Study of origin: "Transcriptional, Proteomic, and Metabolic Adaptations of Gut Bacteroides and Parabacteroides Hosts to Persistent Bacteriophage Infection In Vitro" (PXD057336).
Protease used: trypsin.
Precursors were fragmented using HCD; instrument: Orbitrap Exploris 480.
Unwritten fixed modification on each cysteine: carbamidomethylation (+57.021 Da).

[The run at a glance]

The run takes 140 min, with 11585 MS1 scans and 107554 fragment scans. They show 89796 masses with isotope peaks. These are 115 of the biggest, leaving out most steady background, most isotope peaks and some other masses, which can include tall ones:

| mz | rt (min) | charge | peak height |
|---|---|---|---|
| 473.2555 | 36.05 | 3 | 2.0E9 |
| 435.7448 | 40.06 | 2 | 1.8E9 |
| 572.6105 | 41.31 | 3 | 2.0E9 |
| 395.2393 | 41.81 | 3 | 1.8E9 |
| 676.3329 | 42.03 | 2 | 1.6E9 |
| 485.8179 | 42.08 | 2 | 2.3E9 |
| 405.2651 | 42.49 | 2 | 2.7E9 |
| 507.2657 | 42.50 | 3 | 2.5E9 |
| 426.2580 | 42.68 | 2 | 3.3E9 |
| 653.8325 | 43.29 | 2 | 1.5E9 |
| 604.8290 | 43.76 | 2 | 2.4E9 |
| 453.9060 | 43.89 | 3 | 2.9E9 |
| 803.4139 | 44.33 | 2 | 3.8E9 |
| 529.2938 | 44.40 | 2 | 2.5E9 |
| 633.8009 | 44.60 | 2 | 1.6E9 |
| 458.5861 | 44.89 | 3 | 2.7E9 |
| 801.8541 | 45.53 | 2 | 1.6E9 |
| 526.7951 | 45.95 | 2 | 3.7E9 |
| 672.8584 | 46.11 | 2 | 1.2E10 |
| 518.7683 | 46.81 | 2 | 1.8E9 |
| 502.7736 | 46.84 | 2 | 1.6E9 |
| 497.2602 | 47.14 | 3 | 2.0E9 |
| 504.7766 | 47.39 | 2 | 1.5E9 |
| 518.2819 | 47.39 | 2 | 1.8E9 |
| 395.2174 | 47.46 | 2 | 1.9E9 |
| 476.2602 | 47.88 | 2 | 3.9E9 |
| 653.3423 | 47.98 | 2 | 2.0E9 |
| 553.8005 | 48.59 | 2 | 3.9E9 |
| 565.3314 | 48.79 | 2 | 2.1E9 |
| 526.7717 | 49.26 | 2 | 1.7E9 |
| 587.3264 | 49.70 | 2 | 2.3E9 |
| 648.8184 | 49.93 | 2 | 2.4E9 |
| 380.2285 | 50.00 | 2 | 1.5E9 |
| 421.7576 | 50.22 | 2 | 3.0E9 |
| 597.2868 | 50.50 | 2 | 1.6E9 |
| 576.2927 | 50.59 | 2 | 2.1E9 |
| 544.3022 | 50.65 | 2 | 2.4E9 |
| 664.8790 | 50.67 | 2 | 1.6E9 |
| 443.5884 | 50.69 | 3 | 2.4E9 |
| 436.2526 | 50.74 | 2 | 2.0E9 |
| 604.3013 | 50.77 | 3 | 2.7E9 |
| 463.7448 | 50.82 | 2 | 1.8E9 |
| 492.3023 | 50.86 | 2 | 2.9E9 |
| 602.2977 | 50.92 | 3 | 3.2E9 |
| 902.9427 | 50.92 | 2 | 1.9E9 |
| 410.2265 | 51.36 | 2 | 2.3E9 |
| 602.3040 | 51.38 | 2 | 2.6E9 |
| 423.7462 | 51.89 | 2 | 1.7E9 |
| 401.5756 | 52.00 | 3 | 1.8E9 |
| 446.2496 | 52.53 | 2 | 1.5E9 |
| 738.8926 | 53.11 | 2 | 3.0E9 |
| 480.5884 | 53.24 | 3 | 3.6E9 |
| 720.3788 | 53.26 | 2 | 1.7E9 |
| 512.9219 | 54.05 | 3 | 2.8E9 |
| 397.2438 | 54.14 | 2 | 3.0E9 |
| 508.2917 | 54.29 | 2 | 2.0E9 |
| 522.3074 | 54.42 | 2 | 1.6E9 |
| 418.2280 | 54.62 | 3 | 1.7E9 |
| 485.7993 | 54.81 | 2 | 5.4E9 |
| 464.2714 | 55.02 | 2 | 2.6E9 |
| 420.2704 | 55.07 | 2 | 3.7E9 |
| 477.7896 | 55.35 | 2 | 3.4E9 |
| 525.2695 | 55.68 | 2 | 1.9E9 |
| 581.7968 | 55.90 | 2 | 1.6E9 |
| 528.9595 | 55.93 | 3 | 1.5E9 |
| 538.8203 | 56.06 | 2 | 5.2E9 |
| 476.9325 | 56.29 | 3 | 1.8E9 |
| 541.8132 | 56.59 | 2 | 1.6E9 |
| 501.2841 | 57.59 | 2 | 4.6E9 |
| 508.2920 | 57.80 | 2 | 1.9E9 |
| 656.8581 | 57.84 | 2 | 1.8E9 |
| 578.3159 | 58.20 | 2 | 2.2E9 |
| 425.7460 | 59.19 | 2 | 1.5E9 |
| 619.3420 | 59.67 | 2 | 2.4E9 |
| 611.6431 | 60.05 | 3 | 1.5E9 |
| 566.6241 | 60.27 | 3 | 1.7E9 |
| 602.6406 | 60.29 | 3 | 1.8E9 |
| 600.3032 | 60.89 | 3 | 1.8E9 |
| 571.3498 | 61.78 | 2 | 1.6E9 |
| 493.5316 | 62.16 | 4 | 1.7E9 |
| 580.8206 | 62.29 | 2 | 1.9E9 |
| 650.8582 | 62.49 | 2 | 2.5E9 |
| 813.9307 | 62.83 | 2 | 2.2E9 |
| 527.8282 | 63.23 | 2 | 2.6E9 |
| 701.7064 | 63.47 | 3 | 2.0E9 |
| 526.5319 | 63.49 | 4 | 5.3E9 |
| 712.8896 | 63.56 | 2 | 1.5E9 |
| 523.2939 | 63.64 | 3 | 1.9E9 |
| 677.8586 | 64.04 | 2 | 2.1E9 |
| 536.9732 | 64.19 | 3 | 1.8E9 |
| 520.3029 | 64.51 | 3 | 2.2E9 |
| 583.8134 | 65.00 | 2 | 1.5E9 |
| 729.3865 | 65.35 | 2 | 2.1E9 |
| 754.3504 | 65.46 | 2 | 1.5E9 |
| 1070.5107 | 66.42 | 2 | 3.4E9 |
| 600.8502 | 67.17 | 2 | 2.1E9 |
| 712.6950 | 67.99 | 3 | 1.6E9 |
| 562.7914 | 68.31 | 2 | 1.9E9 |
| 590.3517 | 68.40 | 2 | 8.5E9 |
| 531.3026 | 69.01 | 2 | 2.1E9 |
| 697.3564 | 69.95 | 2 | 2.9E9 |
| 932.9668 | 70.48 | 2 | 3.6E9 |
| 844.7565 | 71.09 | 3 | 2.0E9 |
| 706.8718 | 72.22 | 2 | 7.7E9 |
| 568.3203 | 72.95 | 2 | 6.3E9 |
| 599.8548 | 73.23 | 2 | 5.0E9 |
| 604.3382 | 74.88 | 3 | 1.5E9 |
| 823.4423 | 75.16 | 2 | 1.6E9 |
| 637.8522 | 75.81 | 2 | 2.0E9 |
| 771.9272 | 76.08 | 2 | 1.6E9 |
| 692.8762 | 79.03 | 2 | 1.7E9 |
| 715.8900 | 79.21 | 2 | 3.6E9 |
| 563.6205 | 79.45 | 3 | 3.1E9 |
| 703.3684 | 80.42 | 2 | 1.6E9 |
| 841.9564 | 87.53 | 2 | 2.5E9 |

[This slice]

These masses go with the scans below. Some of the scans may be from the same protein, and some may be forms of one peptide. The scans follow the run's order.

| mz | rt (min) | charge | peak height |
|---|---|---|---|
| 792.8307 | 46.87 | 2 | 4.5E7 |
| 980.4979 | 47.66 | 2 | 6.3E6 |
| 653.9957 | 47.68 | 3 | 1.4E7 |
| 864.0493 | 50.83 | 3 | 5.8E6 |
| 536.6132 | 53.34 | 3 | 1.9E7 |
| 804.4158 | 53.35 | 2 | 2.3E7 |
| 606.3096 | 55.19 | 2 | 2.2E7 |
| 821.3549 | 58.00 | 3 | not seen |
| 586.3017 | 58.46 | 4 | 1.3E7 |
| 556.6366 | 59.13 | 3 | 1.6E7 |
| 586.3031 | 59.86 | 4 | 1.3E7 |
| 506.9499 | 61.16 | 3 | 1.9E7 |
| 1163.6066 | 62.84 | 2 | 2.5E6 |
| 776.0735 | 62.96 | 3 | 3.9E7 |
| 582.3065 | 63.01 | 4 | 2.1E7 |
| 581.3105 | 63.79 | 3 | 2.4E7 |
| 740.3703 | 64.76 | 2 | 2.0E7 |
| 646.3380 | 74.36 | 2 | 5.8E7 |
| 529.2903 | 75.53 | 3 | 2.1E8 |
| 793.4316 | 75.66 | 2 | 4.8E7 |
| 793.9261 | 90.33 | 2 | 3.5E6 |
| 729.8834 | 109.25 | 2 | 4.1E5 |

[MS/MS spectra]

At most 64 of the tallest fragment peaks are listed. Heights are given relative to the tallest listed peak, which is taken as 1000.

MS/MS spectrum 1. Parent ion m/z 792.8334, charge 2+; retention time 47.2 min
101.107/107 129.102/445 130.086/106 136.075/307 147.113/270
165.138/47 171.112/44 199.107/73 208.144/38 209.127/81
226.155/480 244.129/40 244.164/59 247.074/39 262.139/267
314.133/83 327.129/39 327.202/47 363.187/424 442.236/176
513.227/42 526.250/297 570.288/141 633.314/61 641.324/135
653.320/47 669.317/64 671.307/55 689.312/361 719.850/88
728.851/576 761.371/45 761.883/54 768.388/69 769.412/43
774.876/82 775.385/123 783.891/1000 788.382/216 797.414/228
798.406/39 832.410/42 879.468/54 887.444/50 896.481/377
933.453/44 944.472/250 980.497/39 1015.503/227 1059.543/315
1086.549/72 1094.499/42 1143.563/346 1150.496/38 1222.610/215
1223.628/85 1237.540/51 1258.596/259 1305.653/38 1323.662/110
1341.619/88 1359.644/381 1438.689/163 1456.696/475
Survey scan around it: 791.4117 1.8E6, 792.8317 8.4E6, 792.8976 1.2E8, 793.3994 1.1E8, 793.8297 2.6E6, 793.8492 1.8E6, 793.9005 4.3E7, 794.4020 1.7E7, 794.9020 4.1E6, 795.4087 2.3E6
Peak identities:
- y5, 633.314
- y6, 761.371
- y7, 832.410
- y8, 933.453
- y10, 1150.496
- y11, 1237.540
- b2, 247.074
Potential peptides: {"DMTSGCTAQACNLR": "fairly high, 90%"}
Looks chimeric with: KPTDGAAGVVYYTDK, 2+, precursor 792.90. Ions: y1 147.113, b2 226.155, y2 262.139, b3 327.202, y3 363.187, y4 526.250, b6 570.288, b7 641.324, y5 689.312, y6 788.382, b9 797.414, y7 887.444, b10 896.481, y8 944.472, y9 1015.503, b11 1059.543, y10 1086.549, y11 1143.563, b12 1222.610, y12 1258.596, b13 1323.662, y13 1359.644, b14 1438.689, y14 1456.696

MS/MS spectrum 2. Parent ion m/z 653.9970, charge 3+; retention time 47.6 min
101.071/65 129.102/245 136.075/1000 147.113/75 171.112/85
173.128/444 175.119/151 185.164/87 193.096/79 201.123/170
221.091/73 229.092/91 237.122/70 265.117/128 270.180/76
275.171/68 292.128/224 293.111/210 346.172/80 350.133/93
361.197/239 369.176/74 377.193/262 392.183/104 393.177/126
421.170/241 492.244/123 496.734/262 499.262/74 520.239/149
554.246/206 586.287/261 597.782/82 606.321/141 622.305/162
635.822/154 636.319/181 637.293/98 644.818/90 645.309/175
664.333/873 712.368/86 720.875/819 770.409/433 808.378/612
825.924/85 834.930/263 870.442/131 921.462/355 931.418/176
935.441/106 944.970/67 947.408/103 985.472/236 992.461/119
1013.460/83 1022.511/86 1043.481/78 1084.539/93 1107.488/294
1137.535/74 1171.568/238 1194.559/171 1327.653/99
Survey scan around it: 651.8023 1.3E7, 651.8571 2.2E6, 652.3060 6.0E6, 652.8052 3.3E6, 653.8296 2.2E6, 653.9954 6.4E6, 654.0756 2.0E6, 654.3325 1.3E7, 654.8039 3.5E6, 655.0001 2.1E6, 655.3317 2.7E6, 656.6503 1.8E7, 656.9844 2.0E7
Peak identities:
- y1, 147.113
- y2, 275.171
- y4, 499.262
- y7, 870.442
- y8, 985.472
- y9, 1084.539
- y10, 1171.568
- y10(2+), 586.287
- y11(2+), 635.822
- y12, 1327.653
- y12(2+), 664.333
- y13(2+), 720.875
- y14(2+), 770.409
- y15(2+), 834.930
- y17(2+), 944.970
- b3, 292.128
- b4, 421.170
- b5, 520.239
- y1-18, 129.102
- y13-17(2+), 712.368
- y15-18(2+), 825.924
- a2, 101.071
- a4, 393.177
- a5, 492.244
- int. IG, 171.112
- int. GY-28, 193.096
- int. GY, 221.091
- int. YE-28, 265.117
- int. VIG, 270.180
- int. YE, 293.111
- int. GYE, 350.133
- int. YEV, 392.183
- imm. Y, 136.075
- y11(2+) M+1, 636.319
Potential peptides: {"AGYEVIGVSVDNEKSHQK": "high, 99%"}

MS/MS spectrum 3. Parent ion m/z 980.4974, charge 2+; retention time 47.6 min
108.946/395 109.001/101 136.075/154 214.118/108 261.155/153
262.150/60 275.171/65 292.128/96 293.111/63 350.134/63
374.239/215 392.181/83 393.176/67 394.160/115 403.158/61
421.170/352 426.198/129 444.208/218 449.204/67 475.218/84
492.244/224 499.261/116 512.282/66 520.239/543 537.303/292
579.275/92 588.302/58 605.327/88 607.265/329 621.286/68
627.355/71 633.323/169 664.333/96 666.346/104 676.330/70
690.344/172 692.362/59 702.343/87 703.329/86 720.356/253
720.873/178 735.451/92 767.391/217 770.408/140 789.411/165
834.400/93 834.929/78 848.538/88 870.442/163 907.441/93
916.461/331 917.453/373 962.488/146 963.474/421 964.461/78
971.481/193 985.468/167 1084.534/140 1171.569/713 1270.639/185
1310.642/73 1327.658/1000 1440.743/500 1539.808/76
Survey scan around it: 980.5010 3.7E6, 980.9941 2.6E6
The same neutral mass as scan 2, at another charge and at about the same time. The peaks in common include that scan's y8, y9, y10, y12, y12(2+), y13(2+), y14(2+) and y15(2+).
Peak identities:
- y2, 275.171
- y4, 499.261
- y5, 627.355
- y7, 870.442
- y8, 985.468
- y9, 1084.534
- y10, 1171.569
- y11, 1270.639
- y12, 1327.658
- y12(2+), 664.333
- y13, 1440.743
- y13(2+), 720.873
- y14, 1539.808
- y14(2+), 770.408
- y15(2+), 834.929
- y16(2+), 916.461
- b3, 292.128
- b4, 421.170
- b5, 520.239
- b6, 633.323
- b7, 690.344
- b8, 789.411
- b17(2+), 907.441
- y12-17, 1310.642
- b4-18, 403.158
- b16-18(2+), 834.400
- a4, 393.176
- a5, 492.244
- a6, 605.327
- precursor-18(2+), 971.481
- int. YE, 293.111
- int. GYE, 350.134
- int. YEV, 392.181
- int. GYEV, 449.204
- imm. Y, 136.075
Potential peptides: {"AGYEVIGVSVDNEKSHQK": "fairly high, 90%"}

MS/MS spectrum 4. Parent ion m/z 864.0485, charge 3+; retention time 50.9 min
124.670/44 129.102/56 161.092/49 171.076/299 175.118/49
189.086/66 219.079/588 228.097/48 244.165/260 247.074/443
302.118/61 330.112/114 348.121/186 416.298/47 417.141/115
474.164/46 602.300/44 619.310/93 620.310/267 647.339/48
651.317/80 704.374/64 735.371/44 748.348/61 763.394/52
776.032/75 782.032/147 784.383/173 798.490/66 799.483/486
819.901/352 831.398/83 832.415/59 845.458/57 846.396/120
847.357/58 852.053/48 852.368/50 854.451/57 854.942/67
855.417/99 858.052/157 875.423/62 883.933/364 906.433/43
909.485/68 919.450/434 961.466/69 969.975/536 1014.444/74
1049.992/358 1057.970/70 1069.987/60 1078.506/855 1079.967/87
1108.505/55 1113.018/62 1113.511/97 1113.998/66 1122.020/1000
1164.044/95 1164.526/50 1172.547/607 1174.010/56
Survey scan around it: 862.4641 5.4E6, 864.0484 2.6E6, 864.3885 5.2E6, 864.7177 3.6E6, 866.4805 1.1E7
Peak identities:
- y3, 416.298
- y7, 909.485
- y10(2+), 647.339
- y11(2+), 704.374
- y12(2+), 784.383
- y13(2+), 819.901
- y14(2+), 883.933
- y15(2+), 919.450
- y16(2+), 969.975
- y17(2+), 1049.992
- y18(2+), 1078.506
- y19(2+), 1122.020
- y19(3+), 748.348
- y20(2+), 1172.547
- y20(3+), 782.032
- b2, 247.074
- b3, 348.121
- y1-18, 129.102
- y14-17(2+), 875.423
- y16-17(2+), 961.466
- y18-17(2+), 1069.987
- y19-18(2+), 1113.018
- y19-17(2+), 1113.511
- y20-17(2+), 1164.044
- b3-18, 330.112
- b4-18, 417.141
- b5-18, 474.164
- a2, 219.079
- precursor-18(3+), 858.052
- int. TS-28, 161.092
- int. TS-18, 171.076
- int. TS, 189.086
Potential peptides: {"DMTSGCTAQACNLRDNYSELRK": "high, 99%"}

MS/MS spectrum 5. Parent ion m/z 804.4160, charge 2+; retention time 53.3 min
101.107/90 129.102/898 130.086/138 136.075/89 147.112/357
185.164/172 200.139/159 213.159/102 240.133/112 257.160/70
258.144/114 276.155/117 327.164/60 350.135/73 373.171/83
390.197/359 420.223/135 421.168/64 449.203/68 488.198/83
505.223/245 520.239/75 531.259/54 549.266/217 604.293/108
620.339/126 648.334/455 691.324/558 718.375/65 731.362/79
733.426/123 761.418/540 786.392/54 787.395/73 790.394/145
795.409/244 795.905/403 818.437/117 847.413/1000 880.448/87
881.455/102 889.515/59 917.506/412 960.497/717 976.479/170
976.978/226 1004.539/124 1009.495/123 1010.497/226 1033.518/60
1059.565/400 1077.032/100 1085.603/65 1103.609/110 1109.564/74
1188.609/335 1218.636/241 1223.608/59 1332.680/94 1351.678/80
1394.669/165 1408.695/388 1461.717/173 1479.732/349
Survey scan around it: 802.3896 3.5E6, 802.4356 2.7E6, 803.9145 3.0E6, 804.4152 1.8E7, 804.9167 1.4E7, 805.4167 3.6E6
Peak identities:
- y1, 147.112
- y2, 276.155
- y3, 390.197
- y4, 505.223
- y5, 604.293
- y6, 691.324
- y7, 790.394
- y8, 847.413
- y9, 960.497
- y10, 1059.565
- y11, 1188.609
- y12, 1351.678
- y13, 1408.695
- y14, 1479.732
- b2, 200.139
- b3, 257.160
- b4, 420.223
- b5, 549.266
- b6, 648.334
- b7, 761.418
- b8, 818.437
- b9, 917.506
- b10, 1004.539
- b11, 1103.609
- b12, 1218.636
- b13, 1332.680
- b14, 1461.717
- b14(2+), 731.362
- y1-18, 129.102
- y1-17, 130.086
- y2-18, 258.144
- y3-17, 373.171
- y4-17, 488.198
- b3-17, 240.133
- b5-18, 531.259
- b11-18, 1085.603
- a1, 101.107
- a6, 620.339
- a7, 733.426
- a9, 889.515
- precursor-18(2+), 795.409
- precursor-17(2+), 795.905
- int. VI-28, 185.164
- int. VI, 213.159
- int. GYE, 350.135
- int. AGYE, 421.168
- int. GYEV, 449.203
- imm. Y, 136.075
Potential peptides: {"KAGYEVIGVSVDNEK": "high, 99%"}

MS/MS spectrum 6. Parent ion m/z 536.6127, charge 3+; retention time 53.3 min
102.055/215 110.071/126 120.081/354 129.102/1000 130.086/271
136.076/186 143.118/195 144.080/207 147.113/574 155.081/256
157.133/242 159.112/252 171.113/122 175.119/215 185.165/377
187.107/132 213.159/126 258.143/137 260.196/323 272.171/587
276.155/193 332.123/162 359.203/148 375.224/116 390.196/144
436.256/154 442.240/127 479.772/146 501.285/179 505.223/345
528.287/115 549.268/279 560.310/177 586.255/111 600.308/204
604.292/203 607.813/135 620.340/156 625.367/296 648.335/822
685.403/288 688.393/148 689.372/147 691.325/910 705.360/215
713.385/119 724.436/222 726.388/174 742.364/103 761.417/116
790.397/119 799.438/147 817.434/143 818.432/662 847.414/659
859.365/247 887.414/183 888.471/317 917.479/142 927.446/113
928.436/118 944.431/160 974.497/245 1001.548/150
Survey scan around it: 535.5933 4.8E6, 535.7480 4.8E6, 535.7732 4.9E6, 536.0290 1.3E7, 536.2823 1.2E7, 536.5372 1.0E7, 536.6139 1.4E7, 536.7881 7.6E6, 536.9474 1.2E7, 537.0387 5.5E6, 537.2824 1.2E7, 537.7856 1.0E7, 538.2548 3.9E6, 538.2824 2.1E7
The same neutral mass as scan 5, in a different charge state and at about the same time. The peaks in common include that scan's y1, y2, y3, y4, y5, y6, y7 and y8.
Peak identities:
- y1, 147.113
- y2, 276.155
- y3, 390.196
- y4, 505.223
- y5, 604.292
- y6, 691.325
- y7, 790.397
- y8, 847.414
- b5, 549.268
- b6, 648.335
- b7, 761.417
- b8, 818.432
- y1-18, 129.102
- y1-17, 130.086
- y2-18, 258.143
- b3-18(2+), 120.081
- a6, 620.340
- imm. E, 102.055
- imm. Y, 136.076
Potential peptides: {"KAGYEVIGVSVDNEK": "high, 99%"}
Looks chimeric with: GRLDGTLSQDGELNPDKVAR, 4+, precursor 536.03. Ions: y1 175.119, b4 442.240, b6 600.308, y6 685.403, y7 799.438

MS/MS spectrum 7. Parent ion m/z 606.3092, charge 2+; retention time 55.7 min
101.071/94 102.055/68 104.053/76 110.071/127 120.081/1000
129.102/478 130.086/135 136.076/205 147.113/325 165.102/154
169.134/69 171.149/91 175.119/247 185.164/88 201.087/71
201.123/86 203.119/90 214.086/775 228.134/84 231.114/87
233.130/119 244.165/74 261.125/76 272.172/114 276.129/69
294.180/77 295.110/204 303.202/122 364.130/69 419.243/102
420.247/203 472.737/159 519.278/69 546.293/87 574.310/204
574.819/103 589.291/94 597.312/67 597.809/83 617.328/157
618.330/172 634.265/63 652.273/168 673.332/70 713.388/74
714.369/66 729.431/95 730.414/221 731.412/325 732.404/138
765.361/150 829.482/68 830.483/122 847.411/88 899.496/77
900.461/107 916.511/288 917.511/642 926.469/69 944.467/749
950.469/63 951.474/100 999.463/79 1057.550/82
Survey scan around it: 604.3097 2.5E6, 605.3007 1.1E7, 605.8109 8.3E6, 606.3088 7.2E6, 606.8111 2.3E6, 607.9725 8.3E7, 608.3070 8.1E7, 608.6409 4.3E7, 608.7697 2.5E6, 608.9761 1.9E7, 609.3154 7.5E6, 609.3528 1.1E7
Peak identities: -
Potential peptides: not identified

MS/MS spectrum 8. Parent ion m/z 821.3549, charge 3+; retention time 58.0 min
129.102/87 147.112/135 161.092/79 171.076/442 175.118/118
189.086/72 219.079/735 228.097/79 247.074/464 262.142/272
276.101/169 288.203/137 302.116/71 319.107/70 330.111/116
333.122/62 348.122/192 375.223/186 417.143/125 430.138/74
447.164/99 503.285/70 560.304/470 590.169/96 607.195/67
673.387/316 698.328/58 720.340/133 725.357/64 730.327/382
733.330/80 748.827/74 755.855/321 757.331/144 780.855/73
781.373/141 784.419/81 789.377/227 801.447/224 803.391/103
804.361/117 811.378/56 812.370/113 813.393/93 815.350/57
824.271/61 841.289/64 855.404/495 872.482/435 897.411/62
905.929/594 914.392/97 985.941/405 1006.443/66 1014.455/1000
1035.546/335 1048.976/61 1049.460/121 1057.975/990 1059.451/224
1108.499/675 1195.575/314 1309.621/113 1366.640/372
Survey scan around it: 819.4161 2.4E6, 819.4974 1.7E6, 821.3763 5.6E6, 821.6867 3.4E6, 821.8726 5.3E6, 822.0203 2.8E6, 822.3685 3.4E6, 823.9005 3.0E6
Relative to scan 4, the neutral mass is about 128.08 Da lighter. The peaks in common include that scan's b2 and b3. Shifted by that mass, divided by the ion's charge: scan 4's y12(2+) to 720.340 (y11(2+) here), y13(2+) to 755.855 (y12(2+) here), y15(2+) to 855.404 (y14(2+) here), y16(2+) to 905.929 (y15(2+) here), y17(2+) to 985.941 (y16(2+) here).
Peak identities:
- y1, 175.118
- y2, 288.203
- y11(2+), 720.340
- y12(2+), 755.855
- y14(2+), 855.404
- y15(2+), 905.929
- y16(2+), 985.941
- y17(2+), 1014.455
- y18(2+), 1057.975
- y19(2+), 1108.499
- b2, 247.074
- b3, 348.122
- y13-17(2+), 811.378
- y15-17(2+), 897.411
- y18-17(2+), 1049.460
- b3-18, 330.111
- b4-18, 417.143
- a2, 219.079
- precursor-18(3+), 815.350
- int. TS-28, 161.092
- int. TS-18, 171.076
- int. TS, 189.086
- int. GCT, 319.107
Potential peptides: {"DMTSGCTAQACNLRDNYSELR": "high, 99%"}
Looks chimeric with: GAM[Oxidation]GNCYAQLGQLDK, 2+, precursor 821.36. Ions: y1 147.112, y2 262.142, b3 276.101, b4 333.122, y3 375.223, b5 447.164, y4 503.285, y5 560.304, b6 607.195, y6 673.387, y7 801.447, y8 872.482, y9 1035.546, y10 1195.575, y11 1309.621, y12 1366.640

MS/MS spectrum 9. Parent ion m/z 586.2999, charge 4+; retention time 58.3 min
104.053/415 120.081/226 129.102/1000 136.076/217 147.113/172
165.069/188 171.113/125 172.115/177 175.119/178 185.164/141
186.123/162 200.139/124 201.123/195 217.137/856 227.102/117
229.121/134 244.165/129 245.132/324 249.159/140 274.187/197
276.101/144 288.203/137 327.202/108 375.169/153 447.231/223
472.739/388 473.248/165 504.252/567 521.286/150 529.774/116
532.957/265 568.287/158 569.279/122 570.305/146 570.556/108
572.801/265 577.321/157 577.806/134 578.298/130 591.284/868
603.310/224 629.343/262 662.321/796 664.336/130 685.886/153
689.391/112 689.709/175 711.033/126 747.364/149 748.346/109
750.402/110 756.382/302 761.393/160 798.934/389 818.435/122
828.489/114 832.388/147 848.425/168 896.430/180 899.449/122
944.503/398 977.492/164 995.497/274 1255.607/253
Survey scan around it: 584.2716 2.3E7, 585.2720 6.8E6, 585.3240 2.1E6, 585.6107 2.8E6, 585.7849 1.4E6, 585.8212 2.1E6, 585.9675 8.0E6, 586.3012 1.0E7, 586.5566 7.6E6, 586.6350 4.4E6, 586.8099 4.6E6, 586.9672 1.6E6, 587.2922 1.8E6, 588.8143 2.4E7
Peak identities:
- y1, 175.119
- y2, 288.203
- y5, 603.310
- y10(2+), 572.801
- y11(2+), 629.343
- y12(2+), 685.886
- y13(2+), 750.402
- y14(2+), 798.934
- y14(3+), 532.957
- y19(3+), 689.709
- b2, 276.101
- b3, 375.169
- precursor-64(4+), 570.305
- imm. M, 104.053
- precursor-64(4+) M+1, 570.556
Potential peptides: {"M[Oxidation]QVGDKAPEILGINEKGEEIR": "fairly high, 90%"}
Looks chimeric with: MLAGKPYFSVASGGGTGR, 3+, precursor 585.96. Ions: b2 245.132, y5 447.231, y6 504.252, y7 591.284, y8 662.321, y9 761.393, y10 848.425, b9 995.497, y13 1255.607

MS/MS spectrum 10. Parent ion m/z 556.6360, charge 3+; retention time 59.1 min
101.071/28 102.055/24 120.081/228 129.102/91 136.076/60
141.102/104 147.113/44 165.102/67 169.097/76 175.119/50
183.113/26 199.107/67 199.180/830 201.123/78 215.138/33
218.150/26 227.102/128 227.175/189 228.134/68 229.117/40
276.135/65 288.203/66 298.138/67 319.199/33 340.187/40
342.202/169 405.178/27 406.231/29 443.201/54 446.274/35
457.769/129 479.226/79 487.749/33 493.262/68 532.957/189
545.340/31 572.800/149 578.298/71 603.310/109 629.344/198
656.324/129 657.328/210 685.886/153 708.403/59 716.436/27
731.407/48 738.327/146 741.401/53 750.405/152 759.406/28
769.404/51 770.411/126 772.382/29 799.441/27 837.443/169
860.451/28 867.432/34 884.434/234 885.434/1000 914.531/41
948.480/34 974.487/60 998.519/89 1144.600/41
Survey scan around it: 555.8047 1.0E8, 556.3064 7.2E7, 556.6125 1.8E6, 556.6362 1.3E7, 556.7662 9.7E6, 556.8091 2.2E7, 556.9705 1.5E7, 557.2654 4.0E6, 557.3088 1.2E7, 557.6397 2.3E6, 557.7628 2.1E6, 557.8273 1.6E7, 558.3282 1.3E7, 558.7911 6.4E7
Against scan 9, the neutral mass is about 674.28 Da lighter. Recurring here: scan 9's y1, y2, y5, y10(2+), y11(2+), y12(2+), y13(2+) and y14(3+).
Peak identities:
- y1, 175.119
- y2, 288.203
- y5, 603.310
- y6, 731.407
- y7, 860.451
- y8, 974.487
- y8(2+), 487.749
- y10, 1144.600
- y10(2+), 572.800
- y11(2+), 629.344
- y12(2+), 685.886
- y13(2+), 750.405
- y14(3+), 532.957
- b2, 169.097
- b3, 298.138
- y13-18(2+), 741.401
- a2, 141.102
- int. PEI, 340.187
- imm. E, 102.055
Potential peptides: {"APEILGINEKGEEIR": "high, 99%"}
Looks chimeric with: LIDIYSSTAK, 2+, precursor 555.80. Ions: y1 147.113, y2 218.150, b2 227.175, y3 319.199, b3 342.202, y4 406.231, y5 493.262, y6 656.324, y7 769.404, y8 884.434

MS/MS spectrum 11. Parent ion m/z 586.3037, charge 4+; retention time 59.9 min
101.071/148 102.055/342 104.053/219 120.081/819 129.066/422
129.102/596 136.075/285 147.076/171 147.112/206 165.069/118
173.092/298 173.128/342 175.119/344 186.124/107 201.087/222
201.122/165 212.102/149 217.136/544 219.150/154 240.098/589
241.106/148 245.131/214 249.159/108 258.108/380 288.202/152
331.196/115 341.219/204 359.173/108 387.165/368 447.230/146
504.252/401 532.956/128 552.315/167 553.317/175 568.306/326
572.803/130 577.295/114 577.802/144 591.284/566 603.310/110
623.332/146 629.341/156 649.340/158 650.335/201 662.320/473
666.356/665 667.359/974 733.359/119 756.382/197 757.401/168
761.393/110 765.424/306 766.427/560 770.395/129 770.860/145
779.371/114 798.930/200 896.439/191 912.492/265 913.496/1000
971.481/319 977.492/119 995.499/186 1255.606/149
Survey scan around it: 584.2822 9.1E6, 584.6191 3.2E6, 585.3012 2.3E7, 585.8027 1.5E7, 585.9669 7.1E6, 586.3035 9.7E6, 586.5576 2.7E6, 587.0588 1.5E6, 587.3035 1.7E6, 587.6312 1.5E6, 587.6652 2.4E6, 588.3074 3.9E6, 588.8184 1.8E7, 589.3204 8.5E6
Same precursor as scan 9, but 2 min later. Shared peaks include that scan's y1, y2, y5, y10(2+), y11(2+), y14(2+) and y14(3+).
Peak identities:
- y1, 175.119
- y2, 288.202
- y5, 603.310
- y10(2+), 572.803
- y11(2+), 629.341
- y14(2+), 798.930
- y14(3+), 532.956
- b2-64, 212.102
- imm. Q, 101.071
- imm. E, 102.055
- imm. M, 104.053
Potential peptides: {"M[Oxidation]QVGDKAPEILGINEKGEEIR": "fairly high, 90%"}
Looks chimeric with: MLAGKPYFSVASGGGTGR, 3+, precursor 585.97. Ions: b2 245.131, y5 447.230, y6 504.252, y7 591.284, y8 662.320, y9 761.393, b9 995.499, y13 1255.606

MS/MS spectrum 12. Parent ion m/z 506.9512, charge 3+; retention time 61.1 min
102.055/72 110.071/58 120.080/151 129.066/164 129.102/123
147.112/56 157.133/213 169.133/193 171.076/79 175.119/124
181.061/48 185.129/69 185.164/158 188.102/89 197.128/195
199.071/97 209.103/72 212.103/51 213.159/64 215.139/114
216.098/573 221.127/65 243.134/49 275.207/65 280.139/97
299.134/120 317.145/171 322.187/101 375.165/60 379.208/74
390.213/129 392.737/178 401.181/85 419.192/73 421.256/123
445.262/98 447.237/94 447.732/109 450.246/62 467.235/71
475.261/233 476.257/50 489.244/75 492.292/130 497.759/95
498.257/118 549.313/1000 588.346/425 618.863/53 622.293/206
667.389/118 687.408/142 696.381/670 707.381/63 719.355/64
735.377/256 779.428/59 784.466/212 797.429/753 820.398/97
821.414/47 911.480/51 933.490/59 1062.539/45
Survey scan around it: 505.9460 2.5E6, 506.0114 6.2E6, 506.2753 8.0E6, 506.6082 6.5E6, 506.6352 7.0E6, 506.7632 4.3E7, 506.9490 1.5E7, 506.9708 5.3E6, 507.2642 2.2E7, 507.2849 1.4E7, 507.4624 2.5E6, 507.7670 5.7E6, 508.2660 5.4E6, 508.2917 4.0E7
Peak identities:
- y1, 175.119
- y6, 687.408
- y7, 784.466
- y7(2+), 392.737
- b6, 622.293
- b7, 735.377
- a7, 707.381
- imm. H, 110.071
Potential peptides: {"AAIDHNIPLITNAR": "medium, 65%"}
Looks chimeric with: TNTFGAVFR, 2+, precursor 506.76. Ions: b2 216.098, b3 317.145, y2 322.187, y3 421.256, y4 492.292, y5 549.313, y6 696.381, y7 797.429

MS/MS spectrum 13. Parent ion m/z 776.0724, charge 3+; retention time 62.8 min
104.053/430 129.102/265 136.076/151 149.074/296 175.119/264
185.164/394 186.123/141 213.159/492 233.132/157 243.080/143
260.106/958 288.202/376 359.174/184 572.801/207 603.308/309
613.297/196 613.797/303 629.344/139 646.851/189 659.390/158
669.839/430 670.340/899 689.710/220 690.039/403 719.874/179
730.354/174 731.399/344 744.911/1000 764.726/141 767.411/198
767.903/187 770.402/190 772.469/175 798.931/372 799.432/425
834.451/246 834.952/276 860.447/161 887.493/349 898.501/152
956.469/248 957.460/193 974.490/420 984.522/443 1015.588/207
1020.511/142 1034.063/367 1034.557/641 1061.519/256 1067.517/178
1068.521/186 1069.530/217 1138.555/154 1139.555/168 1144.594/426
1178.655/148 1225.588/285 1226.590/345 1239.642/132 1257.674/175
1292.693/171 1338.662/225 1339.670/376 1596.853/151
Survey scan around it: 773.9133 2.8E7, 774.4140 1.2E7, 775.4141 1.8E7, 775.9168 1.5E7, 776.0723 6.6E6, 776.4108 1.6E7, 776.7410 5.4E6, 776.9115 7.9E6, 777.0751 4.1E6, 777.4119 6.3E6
Against scan 9, this peptide measures about 15.98 Da lighter. Recurring here: scan 9's y1, y2, y5, y10(2+), y11(2+), y14(2+) and y19(3+).
Peak identities:
- y1, 175.119
- y2, 288.202
- y5, 603.308
- y6, 731.399
- y7, 860.447
- y8, 974.490
- y10, 1144.594
- y10(2+), 572.801
- y11, 1257.674
- y11(2+), 629.344
- y14, 1596.853
- y14(2+), 798.931
- y15(2+), 834.451
- y16(2+), 898.501
- y18(2+), 984.522
- y19(2+), 1034.063
- y19(3+), 689.710
- b2, 260.106
- b3, 359.174
- b7, 730.354
- b10, 1069.530
- b12, 1239.642
- y8-17, 957.460
- b2-17, 243.080
- precursor-17(3+), 770.402
- int. KG, 186.123
- imm. M, 104.053
- y19(3+) M+1, 690.039
- y14(2+) M+1, 799.432
- y15(2+) M+1, 834.952
- y19(2+) M+1, 1034.557
Potential peptides: {"MQVGDKAPEILGINEKGEEIR": "high, 99%"}

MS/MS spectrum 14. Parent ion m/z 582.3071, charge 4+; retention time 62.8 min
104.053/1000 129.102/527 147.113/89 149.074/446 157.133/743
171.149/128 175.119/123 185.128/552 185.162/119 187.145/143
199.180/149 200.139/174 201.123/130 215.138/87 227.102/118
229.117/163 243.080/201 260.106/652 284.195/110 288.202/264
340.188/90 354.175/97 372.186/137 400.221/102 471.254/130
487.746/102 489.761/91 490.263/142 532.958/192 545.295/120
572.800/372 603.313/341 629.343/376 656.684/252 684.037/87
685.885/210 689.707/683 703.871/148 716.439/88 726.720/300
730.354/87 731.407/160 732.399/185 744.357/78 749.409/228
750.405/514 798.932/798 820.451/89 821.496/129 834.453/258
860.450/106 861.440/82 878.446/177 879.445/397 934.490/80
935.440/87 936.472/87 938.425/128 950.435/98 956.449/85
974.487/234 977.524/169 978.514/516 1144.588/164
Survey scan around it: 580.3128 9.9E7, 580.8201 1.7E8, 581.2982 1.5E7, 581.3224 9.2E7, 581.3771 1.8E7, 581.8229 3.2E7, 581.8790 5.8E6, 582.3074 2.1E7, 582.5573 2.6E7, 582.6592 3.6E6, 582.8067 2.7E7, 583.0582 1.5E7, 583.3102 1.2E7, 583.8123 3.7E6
The same neutral mass as scan 13, in a different charge state and at about the same time. The peaks in common include that scan's y7, y8, y10, y10(2+), y11(2+), y14(2+), y15(2+) and y19(3+).
Peak identities:
- y1, 175.119
- y2, 288.202
- y5, 603.313
- y6, 731.407
- y7, 860.450
- y8, 974.487
- y8(2+), 487.746
- y10, 1144.588
- y10(2+), 572.800
- y11(2+), 629.343
- y12(2+), 685.885
- y13(2+), 750.405
- y14(2+), 798.932
- y14(3+), 532.958
- y15(2+), 834.453
- y18(3+), 656.684
- y19(3+), 689.707
- y20(3+), 732.399
- b2, 260.106
- b7, 730.354
- b9, 956.449
- y3-17, 400.221
- b2-17, 243.080
- int. KA, 200.139
- int. PE, 227.102
- int. ILG, 284.195
- int. PEI, 340.188
- int. NEK-18, 354.175
- int. NEK, 372.186
- imm. M, 104.053
Potential peptides: {"MQVGDKAPEILGINEKGEEIR": "high, 99%"}

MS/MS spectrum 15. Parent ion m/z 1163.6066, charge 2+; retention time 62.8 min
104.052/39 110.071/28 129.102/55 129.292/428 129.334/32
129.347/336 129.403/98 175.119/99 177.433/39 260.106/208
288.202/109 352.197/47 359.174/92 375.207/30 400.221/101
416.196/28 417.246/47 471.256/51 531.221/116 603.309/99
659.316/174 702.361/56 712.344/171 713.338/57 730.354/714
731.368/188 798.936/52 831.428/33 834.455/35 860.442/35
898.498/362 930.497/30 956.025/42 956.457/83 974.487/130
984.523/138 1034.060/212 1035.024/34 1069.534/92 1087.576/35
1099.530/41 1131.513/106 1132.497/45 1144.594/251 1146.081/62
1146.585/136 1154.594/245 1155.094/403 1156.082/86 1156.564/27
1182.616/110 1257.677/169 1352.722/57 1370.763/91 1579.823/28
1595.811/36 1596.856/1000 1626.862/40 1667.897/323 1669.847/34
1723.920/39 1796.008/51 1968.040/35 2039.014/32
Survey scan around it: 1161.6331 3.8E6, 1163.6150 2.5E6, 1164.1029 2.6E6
Same neutral mass as scan 14, at another charge and at about the same time. The peaks in common include that scan's y1, y2, y5, y7, y8, y10, y14(2+) and y15(2+).
Peak identities:
- y1, 175.119
- y2, 288.202
- y3, 417.246
- y5, 603.309
- y7, 860.442
- y8, 974.487
- y9, 1087.576
- y10, 1144.594
- y11, 1257.677
- y12, 1370.763
- y14, 1596.856
- y14(2+), 798.936
- y15, 1667.897
- y15(2+), 834.455
- y16, 1796.008
- y16(2+), 898.498
- y18, 1968.040
- y18(2+), 984.523
- y19(2+), 1034.060
- b2, 260.106
- b3, 359.174
- b4, 416.196
- b5, 531.221
- b6, 659.316
- b7, 730.354
- b9, 956.457
- b10, 1069.534
- b11, 1182.616
- b13, 1352.722
- b15, 1595.811
- b16, 1723.920
- b19, 2039.014
- y3-17, 400.221
- y14-17, 1579.823
- b7-18, 712.344
- a7, 702.361
- precursor-18(2+), 1154.594
- precursor-17(2+), 1155.094
- imm. M, 104.052
Potential peptides: {"MQVGDKAPEILGINEKGEEIR": "high, 99%"}

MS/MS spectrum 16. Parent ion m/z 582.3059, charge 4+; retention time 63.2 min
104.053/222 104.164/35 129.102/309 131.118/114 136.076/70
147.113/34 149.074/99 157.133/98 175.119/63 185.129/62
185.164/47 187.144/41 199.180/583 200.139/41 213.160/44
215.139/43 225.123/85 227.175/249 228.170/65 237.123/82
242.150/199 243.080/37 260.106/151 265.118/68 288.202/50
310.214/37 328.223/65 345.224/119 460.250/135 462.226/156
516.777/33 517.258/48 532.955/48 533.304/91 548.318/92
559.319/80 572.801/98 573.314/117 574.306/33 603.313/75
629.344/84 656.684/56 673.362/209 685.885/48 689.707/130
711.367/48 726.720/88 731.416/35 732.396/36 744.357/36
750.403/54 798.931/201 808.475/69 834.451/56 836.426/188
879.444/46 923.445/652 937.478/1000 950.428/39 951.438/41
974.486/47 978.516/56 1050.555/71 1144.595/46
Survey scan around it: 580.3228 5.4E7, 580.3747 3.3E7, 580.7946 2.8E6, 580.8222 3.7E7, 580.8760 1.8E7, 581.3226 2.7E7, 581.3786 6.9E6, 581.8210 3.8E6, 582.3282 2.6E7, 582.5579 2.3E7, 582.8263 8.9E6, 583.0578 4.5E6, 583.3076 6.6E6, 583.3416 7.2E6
Same neutral mass as scan 13, at another charge and at about the same time. The peaks in common include that scan's y5, y8, y10, y10(2+), y11(2+), y14(2+), y15(2+) and y19(3+).
Peak identities:
- y1, 175.119
- y2, 288.202
- y5, 603.313
- y8, 974.486
- y10, 1144.595
- y10(2+), 572.801
- y11(2+), 629.344
- y12(2+), 685.885
- y13(2+), 750.403
- y14(2+), 798.931
- y14(3+), 532.955
- y15(2+), 834.451
- y18(3+), 656.684
- y19(3+), 689.707
- y20(3+), 732.396
- b2, 260.106
- b2-17, 243.080
- imm. M, 104.053
Potential peptides: {"MQVGDKAPEILGINEKGEEIR": "high, 99%"}

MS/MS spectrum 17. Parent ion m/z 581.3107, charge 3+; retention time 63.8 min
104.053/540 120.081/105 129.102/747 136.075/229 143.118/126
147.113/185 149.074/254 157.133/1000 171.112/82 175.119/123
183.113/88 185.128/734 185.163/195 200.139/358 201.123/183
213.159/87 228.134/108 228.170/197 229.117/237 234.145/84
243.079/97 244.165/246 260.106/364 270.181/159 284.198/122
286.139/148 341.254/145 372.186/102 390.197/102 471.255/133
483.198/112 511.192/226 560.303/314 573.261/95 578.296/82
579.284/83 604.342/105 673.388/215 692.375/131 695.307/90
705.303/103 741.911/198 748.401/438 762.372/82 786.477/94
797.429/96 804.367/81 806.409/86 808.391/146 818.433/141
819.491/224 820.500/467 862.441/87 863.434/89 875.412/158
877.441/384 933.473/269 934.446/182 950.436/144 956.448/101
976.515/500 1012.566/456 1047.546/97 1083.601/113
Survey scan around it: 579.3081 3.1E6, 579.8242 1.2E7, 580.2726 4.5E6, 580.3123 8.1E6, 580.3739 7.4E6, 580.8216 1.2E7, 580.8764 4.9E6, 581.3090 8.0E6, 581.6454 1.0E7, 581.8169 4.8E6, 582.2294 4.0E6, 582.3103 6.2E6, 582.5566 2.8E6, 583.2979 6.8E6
Relative to scan 16, this peptide measures about 584.28 Da lighter. The peaks in common include that scan's b2. Moved by the same mass: that scan's y8 to 390.197 (y3 here), y10 to 560.303 (y5 here).
Peak identities:
- y1, 147.113
- y3, 390.197
- y5, 560.303
- y6, 673.388
- y7, 786.477
- y9, 1012.566
- y10, 1083.601
- y13(2+), 692.375
- y14(2+), 741.911
- b2, 260.106
- b9, 956.448
- y1-18, 129.102
- y3-18, 372.186
- y15-17(2+), 797.429
- b2-17, 243.079
- int. ILG, 284.198
- imm. M, 104.053
Potential peptides: {"MQVGDKAPEILGINEK": "high, 99%"}

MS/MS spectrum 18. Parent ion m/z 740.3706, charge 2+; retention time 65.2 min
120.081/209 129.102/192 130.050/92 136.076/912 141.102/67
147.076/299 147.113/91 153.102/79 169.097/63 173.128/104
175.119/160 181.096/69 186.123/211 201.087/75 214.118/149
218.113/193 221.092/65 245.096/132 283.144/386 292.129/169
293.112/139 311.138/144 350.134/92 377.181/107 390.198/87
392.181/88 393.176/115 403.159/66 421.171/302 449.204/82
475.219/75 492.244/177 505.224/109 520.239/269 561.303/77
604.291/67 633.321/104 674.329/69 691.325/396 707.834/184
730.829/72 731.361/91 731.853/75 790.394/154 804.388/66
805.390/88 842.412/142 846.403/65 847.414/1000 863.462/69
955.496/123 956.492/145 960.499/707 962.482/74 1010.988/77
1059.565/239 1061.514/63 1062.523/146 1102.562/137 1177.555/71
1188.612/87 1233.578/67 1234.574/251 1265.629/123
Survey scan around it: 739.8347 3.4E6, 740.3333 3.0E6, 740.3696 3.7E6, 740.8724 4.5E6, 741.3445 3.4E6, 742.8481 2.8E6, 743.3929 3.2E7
Relative to scan 6, the neutral mass is about 128.09 Da lighter. The peaks in common include that scan's y1, y3, y4, y5, y6, y7 and y8. Shifted by that mass: that scan's b5 to 421.171 (b4 here), b6 to 520.239 (b5 here), b7 to 633.321 (b6 here).
Peak identities:
- y1, 147.113
- y3, 390.198
- y4, 505.224
- y5, 604.291
- y6, 691.325
- y7, 790.394
- y8, 847.414
- y9, 960.499
- y10, 1059.565
- y11, 1188.612
- b3, 292.129
- b4, 421.171
- b5, 520.239
- b6, 633.321
- y1-18, 129.102
- b4-18, 403.159
- a4, 393.176
- a5, 492.244
- precursor-18(2+), 731.361
- precursor-17(2+), 731.853
- int. GY, 221.092
- int. YE, 293.112
- int. GYE, 350.134
- int. YEV, 392.181
- int. GYEV, 449.204
- imm. Y, 136.076
Potential peptides: {"AGYEVIGVSVDNEK": "high, 99%"}

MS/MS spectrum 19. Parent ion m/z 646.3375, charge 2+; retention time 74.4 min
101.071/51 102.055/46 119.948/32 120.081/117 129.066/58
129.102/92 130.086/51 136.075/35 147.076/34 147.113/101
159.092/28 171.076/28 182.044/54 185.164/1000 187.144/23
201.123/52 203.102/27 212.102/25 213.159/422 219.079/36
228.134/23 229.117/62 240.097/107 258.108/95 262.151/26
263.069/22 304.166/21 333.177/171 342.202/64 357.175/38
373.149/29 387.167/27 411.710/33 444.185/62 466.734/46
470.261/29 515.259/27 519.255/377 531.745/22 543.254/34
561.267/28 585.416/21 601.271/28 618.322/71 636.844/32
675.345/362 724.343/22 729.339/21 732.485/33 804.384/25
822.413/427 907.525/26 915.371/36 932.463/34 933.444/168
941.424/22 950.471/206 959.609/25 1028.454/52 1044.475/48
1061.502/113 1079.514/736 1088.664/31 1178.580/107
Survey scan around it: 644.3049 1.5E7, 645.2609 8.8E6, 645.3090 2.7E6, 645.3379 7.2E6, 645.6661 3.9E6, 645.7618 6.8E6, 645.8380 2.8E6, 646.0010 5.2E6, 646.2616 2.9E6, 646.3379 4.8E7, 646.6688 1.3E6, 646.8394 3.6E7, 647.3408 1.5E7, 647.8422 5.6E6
Peak identities:
- y1, 147.113
- y3, 333.177
- y4, 519.255
- y5, 618.322
- y6, 675.345
- y7, 822.413
- y7(2+), 411.710
- y8, 950.471
- y9, 1079.514
- y10, 1178.580
- b2, 213.159
- b3, 342.202
- b4, 470.261
- y1-18, 129.102
- y1-17, 130.086
- y8-18, 932.463
- y8-17, 933.444
- y8-18(2+), 466.734
- y9-18, 1061.502
- y9-17(2+), 531.745
- a2, 185.164
- int. VE-28, 201.123
- int. VE, 229.117
- int. EQ-18, 240.097
- int. EQ, 258.108
- int. FGV, 304.166
- int. VEQ, 357.175
- int. WGE, 373.149
- imm. Q, 101.071
- imm. E, 102.055
- imm. F, 120.081
- imm. W, 159.092
Potential peptides: {"LVEQFGVWGEK": "high, 99%"}

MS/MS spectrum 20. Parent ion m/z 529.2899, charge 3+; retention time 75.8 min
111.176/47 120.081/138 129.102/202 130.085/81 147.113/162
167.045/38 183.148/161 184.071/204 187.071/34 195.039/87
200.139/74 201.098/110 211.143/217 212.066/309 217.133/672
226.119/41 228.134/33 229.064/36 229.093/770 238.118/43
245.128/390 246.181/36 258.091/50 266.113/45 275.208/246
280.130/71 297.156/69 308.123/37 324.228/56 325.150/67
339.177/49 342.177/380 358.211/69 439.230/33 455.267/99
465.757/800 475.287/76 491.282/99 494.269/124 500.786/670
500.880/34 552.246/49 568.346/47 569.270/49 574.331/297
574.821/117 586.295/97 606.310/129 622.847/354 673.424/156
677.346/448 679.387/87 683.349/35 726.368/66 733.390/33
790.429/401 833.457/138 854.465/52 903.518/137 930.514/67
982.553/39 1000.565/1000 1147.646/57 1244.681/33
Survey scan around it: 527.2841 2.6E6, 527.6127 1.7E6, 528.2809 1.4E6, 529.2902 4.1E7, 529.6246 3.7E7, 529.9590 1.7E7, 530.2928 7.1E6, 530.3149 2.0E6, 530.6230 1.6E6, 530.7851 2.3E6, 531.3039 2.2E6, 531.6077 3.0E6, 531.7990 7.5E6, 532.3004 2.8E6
Peak identities:
- y1, 147.113
- y2, 275.208
- y4, 491.282
- y5, 606.310
- y6, 677.346
- y6(2+), 339.177
- y7, 790.429
- y8, 903.518
- y9, 1000.565
- y9(2+), 500.786
- y11, 1244.681
- y11(2+), 622.847
- y12(2+), 679.387
- b2, 229.093
- b3, 342.177
- b4, 439.230
- b5, 586.295
- b6, 683.349
- y1-18, 129.102
- y1-17, 130.085
- y9-18, 982.553
- b2-17, 212.066
- b3-17, 325.150
- b5-17, 569.270
- a2, 201.098
- int. LP-28, 183.148
- int. AD, 187.071
- int. NL-28, 200.139
- int. LP, 211.143
- int. PF-28, 217.133
- int. NL, 228.134
- int. PF, 245.128
- int. PLI, 324.228
- int. LPF, 358.211
- int. LPFP, 455.267
- int. PFPLI, 568.346
- imm. F, 120.081
Potential peptides: {"NNLPFPLIADTDKK": "high, 99%"}

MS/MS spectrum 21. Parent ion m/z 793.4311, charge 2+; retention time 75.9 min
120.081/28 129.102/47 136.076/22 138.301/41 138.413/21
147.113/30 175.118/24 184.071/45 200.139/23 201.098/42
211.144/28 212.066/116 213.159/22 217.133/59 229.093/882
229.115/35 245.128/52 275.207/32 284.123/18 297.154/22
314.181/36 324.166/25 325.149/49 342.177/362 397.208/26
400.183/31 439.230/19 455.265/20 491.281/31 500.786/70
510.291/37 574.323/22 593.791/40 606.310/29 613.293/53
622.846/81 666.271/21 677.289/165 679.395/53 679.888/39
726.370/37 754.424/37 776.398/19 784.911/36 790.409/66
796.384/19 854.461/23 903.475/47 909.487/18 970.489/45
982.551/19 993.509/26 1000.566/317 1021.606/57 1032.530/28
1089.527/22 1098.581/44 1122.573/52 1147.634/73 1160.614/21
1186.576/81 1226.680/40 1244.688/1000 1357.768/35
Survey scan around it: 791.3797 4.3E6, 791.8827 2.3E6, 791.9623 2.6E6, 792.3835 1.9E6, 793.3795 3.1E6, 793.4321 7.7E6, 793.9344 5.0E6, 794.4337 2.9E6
The same neutral mass as scan 20, at another charge and at about the same time. Recurring here: that scan's y2, y4, y5, y9, y9(2+), y11, y11(2+) and y12(2+).
Peak identities:
- y1, 147.113
- y2, 275.207
- y4, 491.281
- y5, 606.310
- y9, 1000.566
- y9(2+), 500.786
- y10, 1147.634
- y10(2+), 574.323
- y11, 1244.688
- y11(2+), 622.846
- y12, 1357.768
- y12(2+), 679.395
- b2, 229.093
- b3, 342.177
- b4, 439.230
- y1-18, 129.102
- y9-18, 982.551
- y11-18, 1226.680
- b2-17, 212.066
- b3-18, 324.166
- b3-17, 325.149
- a2, 201.098
- a3, 314.181
- precursor-17(2+), 784.911
- int. LP, 211.144
- int. PF-28, 217.133
- int. PF, 245.128
- int. LPFP, 455.265
- int. PLIAD, 510.291
- imm. F, 120.081
Potential peptides: {"NNLPFPLIADTDKK": "high, 99%"}

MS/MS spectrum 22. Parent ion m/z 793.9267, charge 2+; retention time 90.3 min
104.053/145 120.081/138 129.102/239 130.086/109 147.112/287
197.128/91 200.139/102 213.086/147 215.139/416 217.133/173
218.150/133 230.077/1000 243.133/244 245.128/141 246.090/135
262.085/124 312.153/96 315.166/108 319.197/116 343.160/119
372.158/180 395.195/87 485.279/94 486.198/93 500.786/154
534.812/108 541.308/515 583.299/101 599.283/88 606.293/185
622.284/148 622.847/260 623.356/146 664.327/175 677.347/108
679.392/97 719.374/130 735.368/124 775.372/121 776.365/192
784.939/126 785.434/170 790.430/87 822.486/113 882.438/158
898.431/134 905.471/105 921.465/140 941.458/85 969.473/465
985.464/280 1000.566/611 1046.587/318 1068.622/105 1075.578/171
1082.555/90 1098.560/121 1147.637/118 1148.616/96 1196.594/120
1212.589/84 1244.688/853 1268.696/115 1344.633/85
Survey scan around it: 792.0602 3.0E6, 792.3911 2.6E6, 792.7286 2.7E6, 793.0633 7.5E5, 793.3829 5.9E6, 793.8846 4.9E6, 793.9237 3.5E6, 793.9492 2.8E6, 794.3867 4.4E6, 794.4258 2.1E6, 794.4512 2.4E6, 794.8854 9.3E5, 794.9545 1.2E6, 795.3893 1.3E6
Against scan 20, the neutral mass is about 0.99 Da heavier. Recurring here: scan 20's y1, y6, y7, y9, y9(2+), y11, y11(2+) and y12(2+). Moved by the same mass: that scan's b2 to 230.077, b3 to 343.160.
Peak identities:
- y1, 147.112
- y6, 677.347
- y7, 790.430
- y9, 1000.566
- y9(2+), 500.786
- y10, 1147.637
- y11, 1244.688
- y11(2+), 622.847
- y12(2+), 679.392
- b2, 230.077
- b3, 343.160
- y1-18, 129.102
- y1-17, 130.086
- a3, 315.166
- imm. F, 120.081
Potential peptides: {"NN[Deamidated]LPFPLIADTDKK": "low, 60%", "N[Deamidated]NLPFPLIADTDKK": "very low, 35%"}

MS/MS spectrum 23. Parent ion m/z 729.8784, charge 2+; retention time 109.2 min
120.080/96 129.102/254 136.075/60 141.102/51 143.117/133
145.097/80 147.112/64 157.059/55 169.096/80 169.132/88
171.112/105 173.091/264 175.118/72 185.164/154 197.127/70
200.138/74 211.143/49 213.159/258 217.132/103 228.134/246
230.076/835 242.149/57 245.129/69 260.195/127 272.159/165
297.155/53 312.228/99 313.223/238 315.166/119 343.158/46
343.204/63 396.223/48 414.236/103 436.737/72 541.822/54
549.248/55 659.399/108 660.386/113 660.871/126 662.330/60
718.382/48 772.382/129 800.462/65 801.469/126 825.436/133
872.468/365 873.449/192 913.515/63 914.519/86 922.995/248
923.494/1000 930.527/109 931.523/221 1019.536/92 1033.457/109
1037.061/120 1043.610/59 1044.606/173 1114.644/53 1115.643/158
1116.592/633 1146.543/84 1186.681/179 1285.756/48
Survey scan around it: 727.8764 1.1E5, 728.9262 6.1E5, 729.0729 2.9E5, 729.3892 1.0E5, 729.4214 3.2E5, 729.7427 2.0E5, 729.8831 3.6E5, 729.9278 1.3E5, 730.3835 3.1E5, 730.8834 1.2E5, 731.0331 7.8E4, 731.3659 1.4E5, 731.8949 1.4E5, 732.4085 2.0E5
Peak identities:
- y1, 147.112
- y5, 549.248
- y6, 662.330
- y8, 872.468
- y8(2+), 436.737
- y9, 1019.536
- y10, 1116.592
- b2, 230.076
- b3, 343.158
- y1-18, 129.102
- a3, 315.166
- imm. F, 120.080
Potential peptides: {"NN[Deamidated]LPFPLIADTDK": "low, 60%", "N[Deamidated]NLPFPLIADTDK": "low, 40%"}

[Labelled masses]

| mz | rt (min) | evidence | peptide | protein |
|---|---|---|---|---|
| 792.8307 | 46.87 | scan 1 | DMTSGCTAQACNLR | thioredoxin-dependent peroxiredoxin (A0A412PG88) |
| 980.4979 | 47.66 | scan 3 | AGYEVIGVSVDNEKSHQK | thioredoxin-dependent peroxiredoxin (A0A412PG88) |
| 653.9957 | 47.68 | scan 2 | AGYEVIGVSVDNEKSHQK | thioredoxin-dependent peroxiredoxin (A0A412PG88) |
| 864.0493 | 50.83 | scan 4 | DMTSGCTAQACNLRDNYSELRK | thioredoxin-dependent peroxiredoxin (A0A412PG88) |
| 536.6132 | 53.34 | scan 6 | KAGYEVIGVSVDNEK | thioredoxin-dependent peroxiredoxin (A0A412PG88) |
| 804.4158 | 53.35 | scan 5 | KAGYEVIGVSVDNEK | thioredoxin-dependent peroxiredoxin (A0A412PG88) |
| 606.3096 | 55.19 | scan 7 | unknown | - |
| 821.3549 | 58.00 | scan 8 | DMTSGCTAQACNLRDNYSELR | thioredoxin-dependent peroxiredoxin (A0A412PG88) |
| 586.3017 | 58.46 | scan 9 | M[Oxidation]QVGDKAPEILGINEKGEEIR | thioredoxin-dependent peroxiredoxin (A0A412PG88) |
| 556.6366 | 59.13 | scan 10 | APEILGINEKGEEIR | thioredoxin-dependent peroxiredoxin (A0A412PG88) |
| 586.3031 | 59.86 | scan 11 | M[Oxidation]QVGDKAPEILGINEKGEEIR | thioredoxin-dependent peroxiredoxin (A0A412PG88) |
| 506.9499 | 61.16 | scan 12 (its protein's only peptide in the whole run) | AAIDHNIPLITNAR (uncertain) | Glutamine-dependent carbamyl phosphate synthetase (A6LHG3), if the peptide is right (rests on one peptide) |
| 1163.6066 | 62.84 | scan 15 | MQVGDKAPEILGINEKGEEIR | thioredoxin-dependent peroxiredoxin (A0A412PG88) |
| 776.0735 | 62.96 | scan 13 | MQVGDKAPEILGINEKGEEIR | thioredoxin-dependent peroxiredoxin (A0A412PG88) |
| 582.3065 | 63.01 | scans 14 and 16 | MQVGDKAPEILGINEKGEEIR | thioredoxin-dependent peroxiredoxin (A0A412PG88) |
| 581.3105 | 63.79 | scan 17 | MQVGDKAPEILGINEK | thioredoxin-dependent peroxiredoxin (A0A412PG88) |
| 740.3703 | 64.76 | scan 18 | AGYEVIGVSVDNEK | thioredoxin-dependent peroxiredoxin (A0A412PG88) |
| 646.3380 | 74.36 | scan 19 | LVEQFGVWGEK | thioredoxin-dependent peroxiredoxin (A0A412PG88) |
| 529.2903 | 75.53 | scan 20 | NNLPFPLIADTDKK | thioredoxin-dependent peroxiredoxin (A0A412PG88) |
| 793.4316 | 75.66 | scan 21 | NNLPFPLIADTDKK | thioredoxin-dependent peroxiredoxin (A0A412PG88) |
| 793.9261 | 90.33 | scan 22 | NN[Deamidated]LPFPLIADTDKK (site uncertain) | thioredoxin-dependent peroxiredoxin (A0A412PG88) |
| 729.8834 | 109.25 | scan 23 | NN[Deamidated]LPFPLIADTDK (site uncertain) | thioredoxin-dependent peroxiredoxin (A0A412PG88) |

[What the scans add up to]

- Scans 1, 2, 3, 4, 5, 6, 8, 9, 10, 11, 13, 14, 15, 16, 17, 18, 19, 20, 21, 22 and 23: 12 peptides of thioredoxin-dependent peroxiredoxin (DWX27_03315, A0A412PG88, Bacteroides intestinalis). These scans cover residues 2-22, 39-78 and 83-107 of its 149 residues.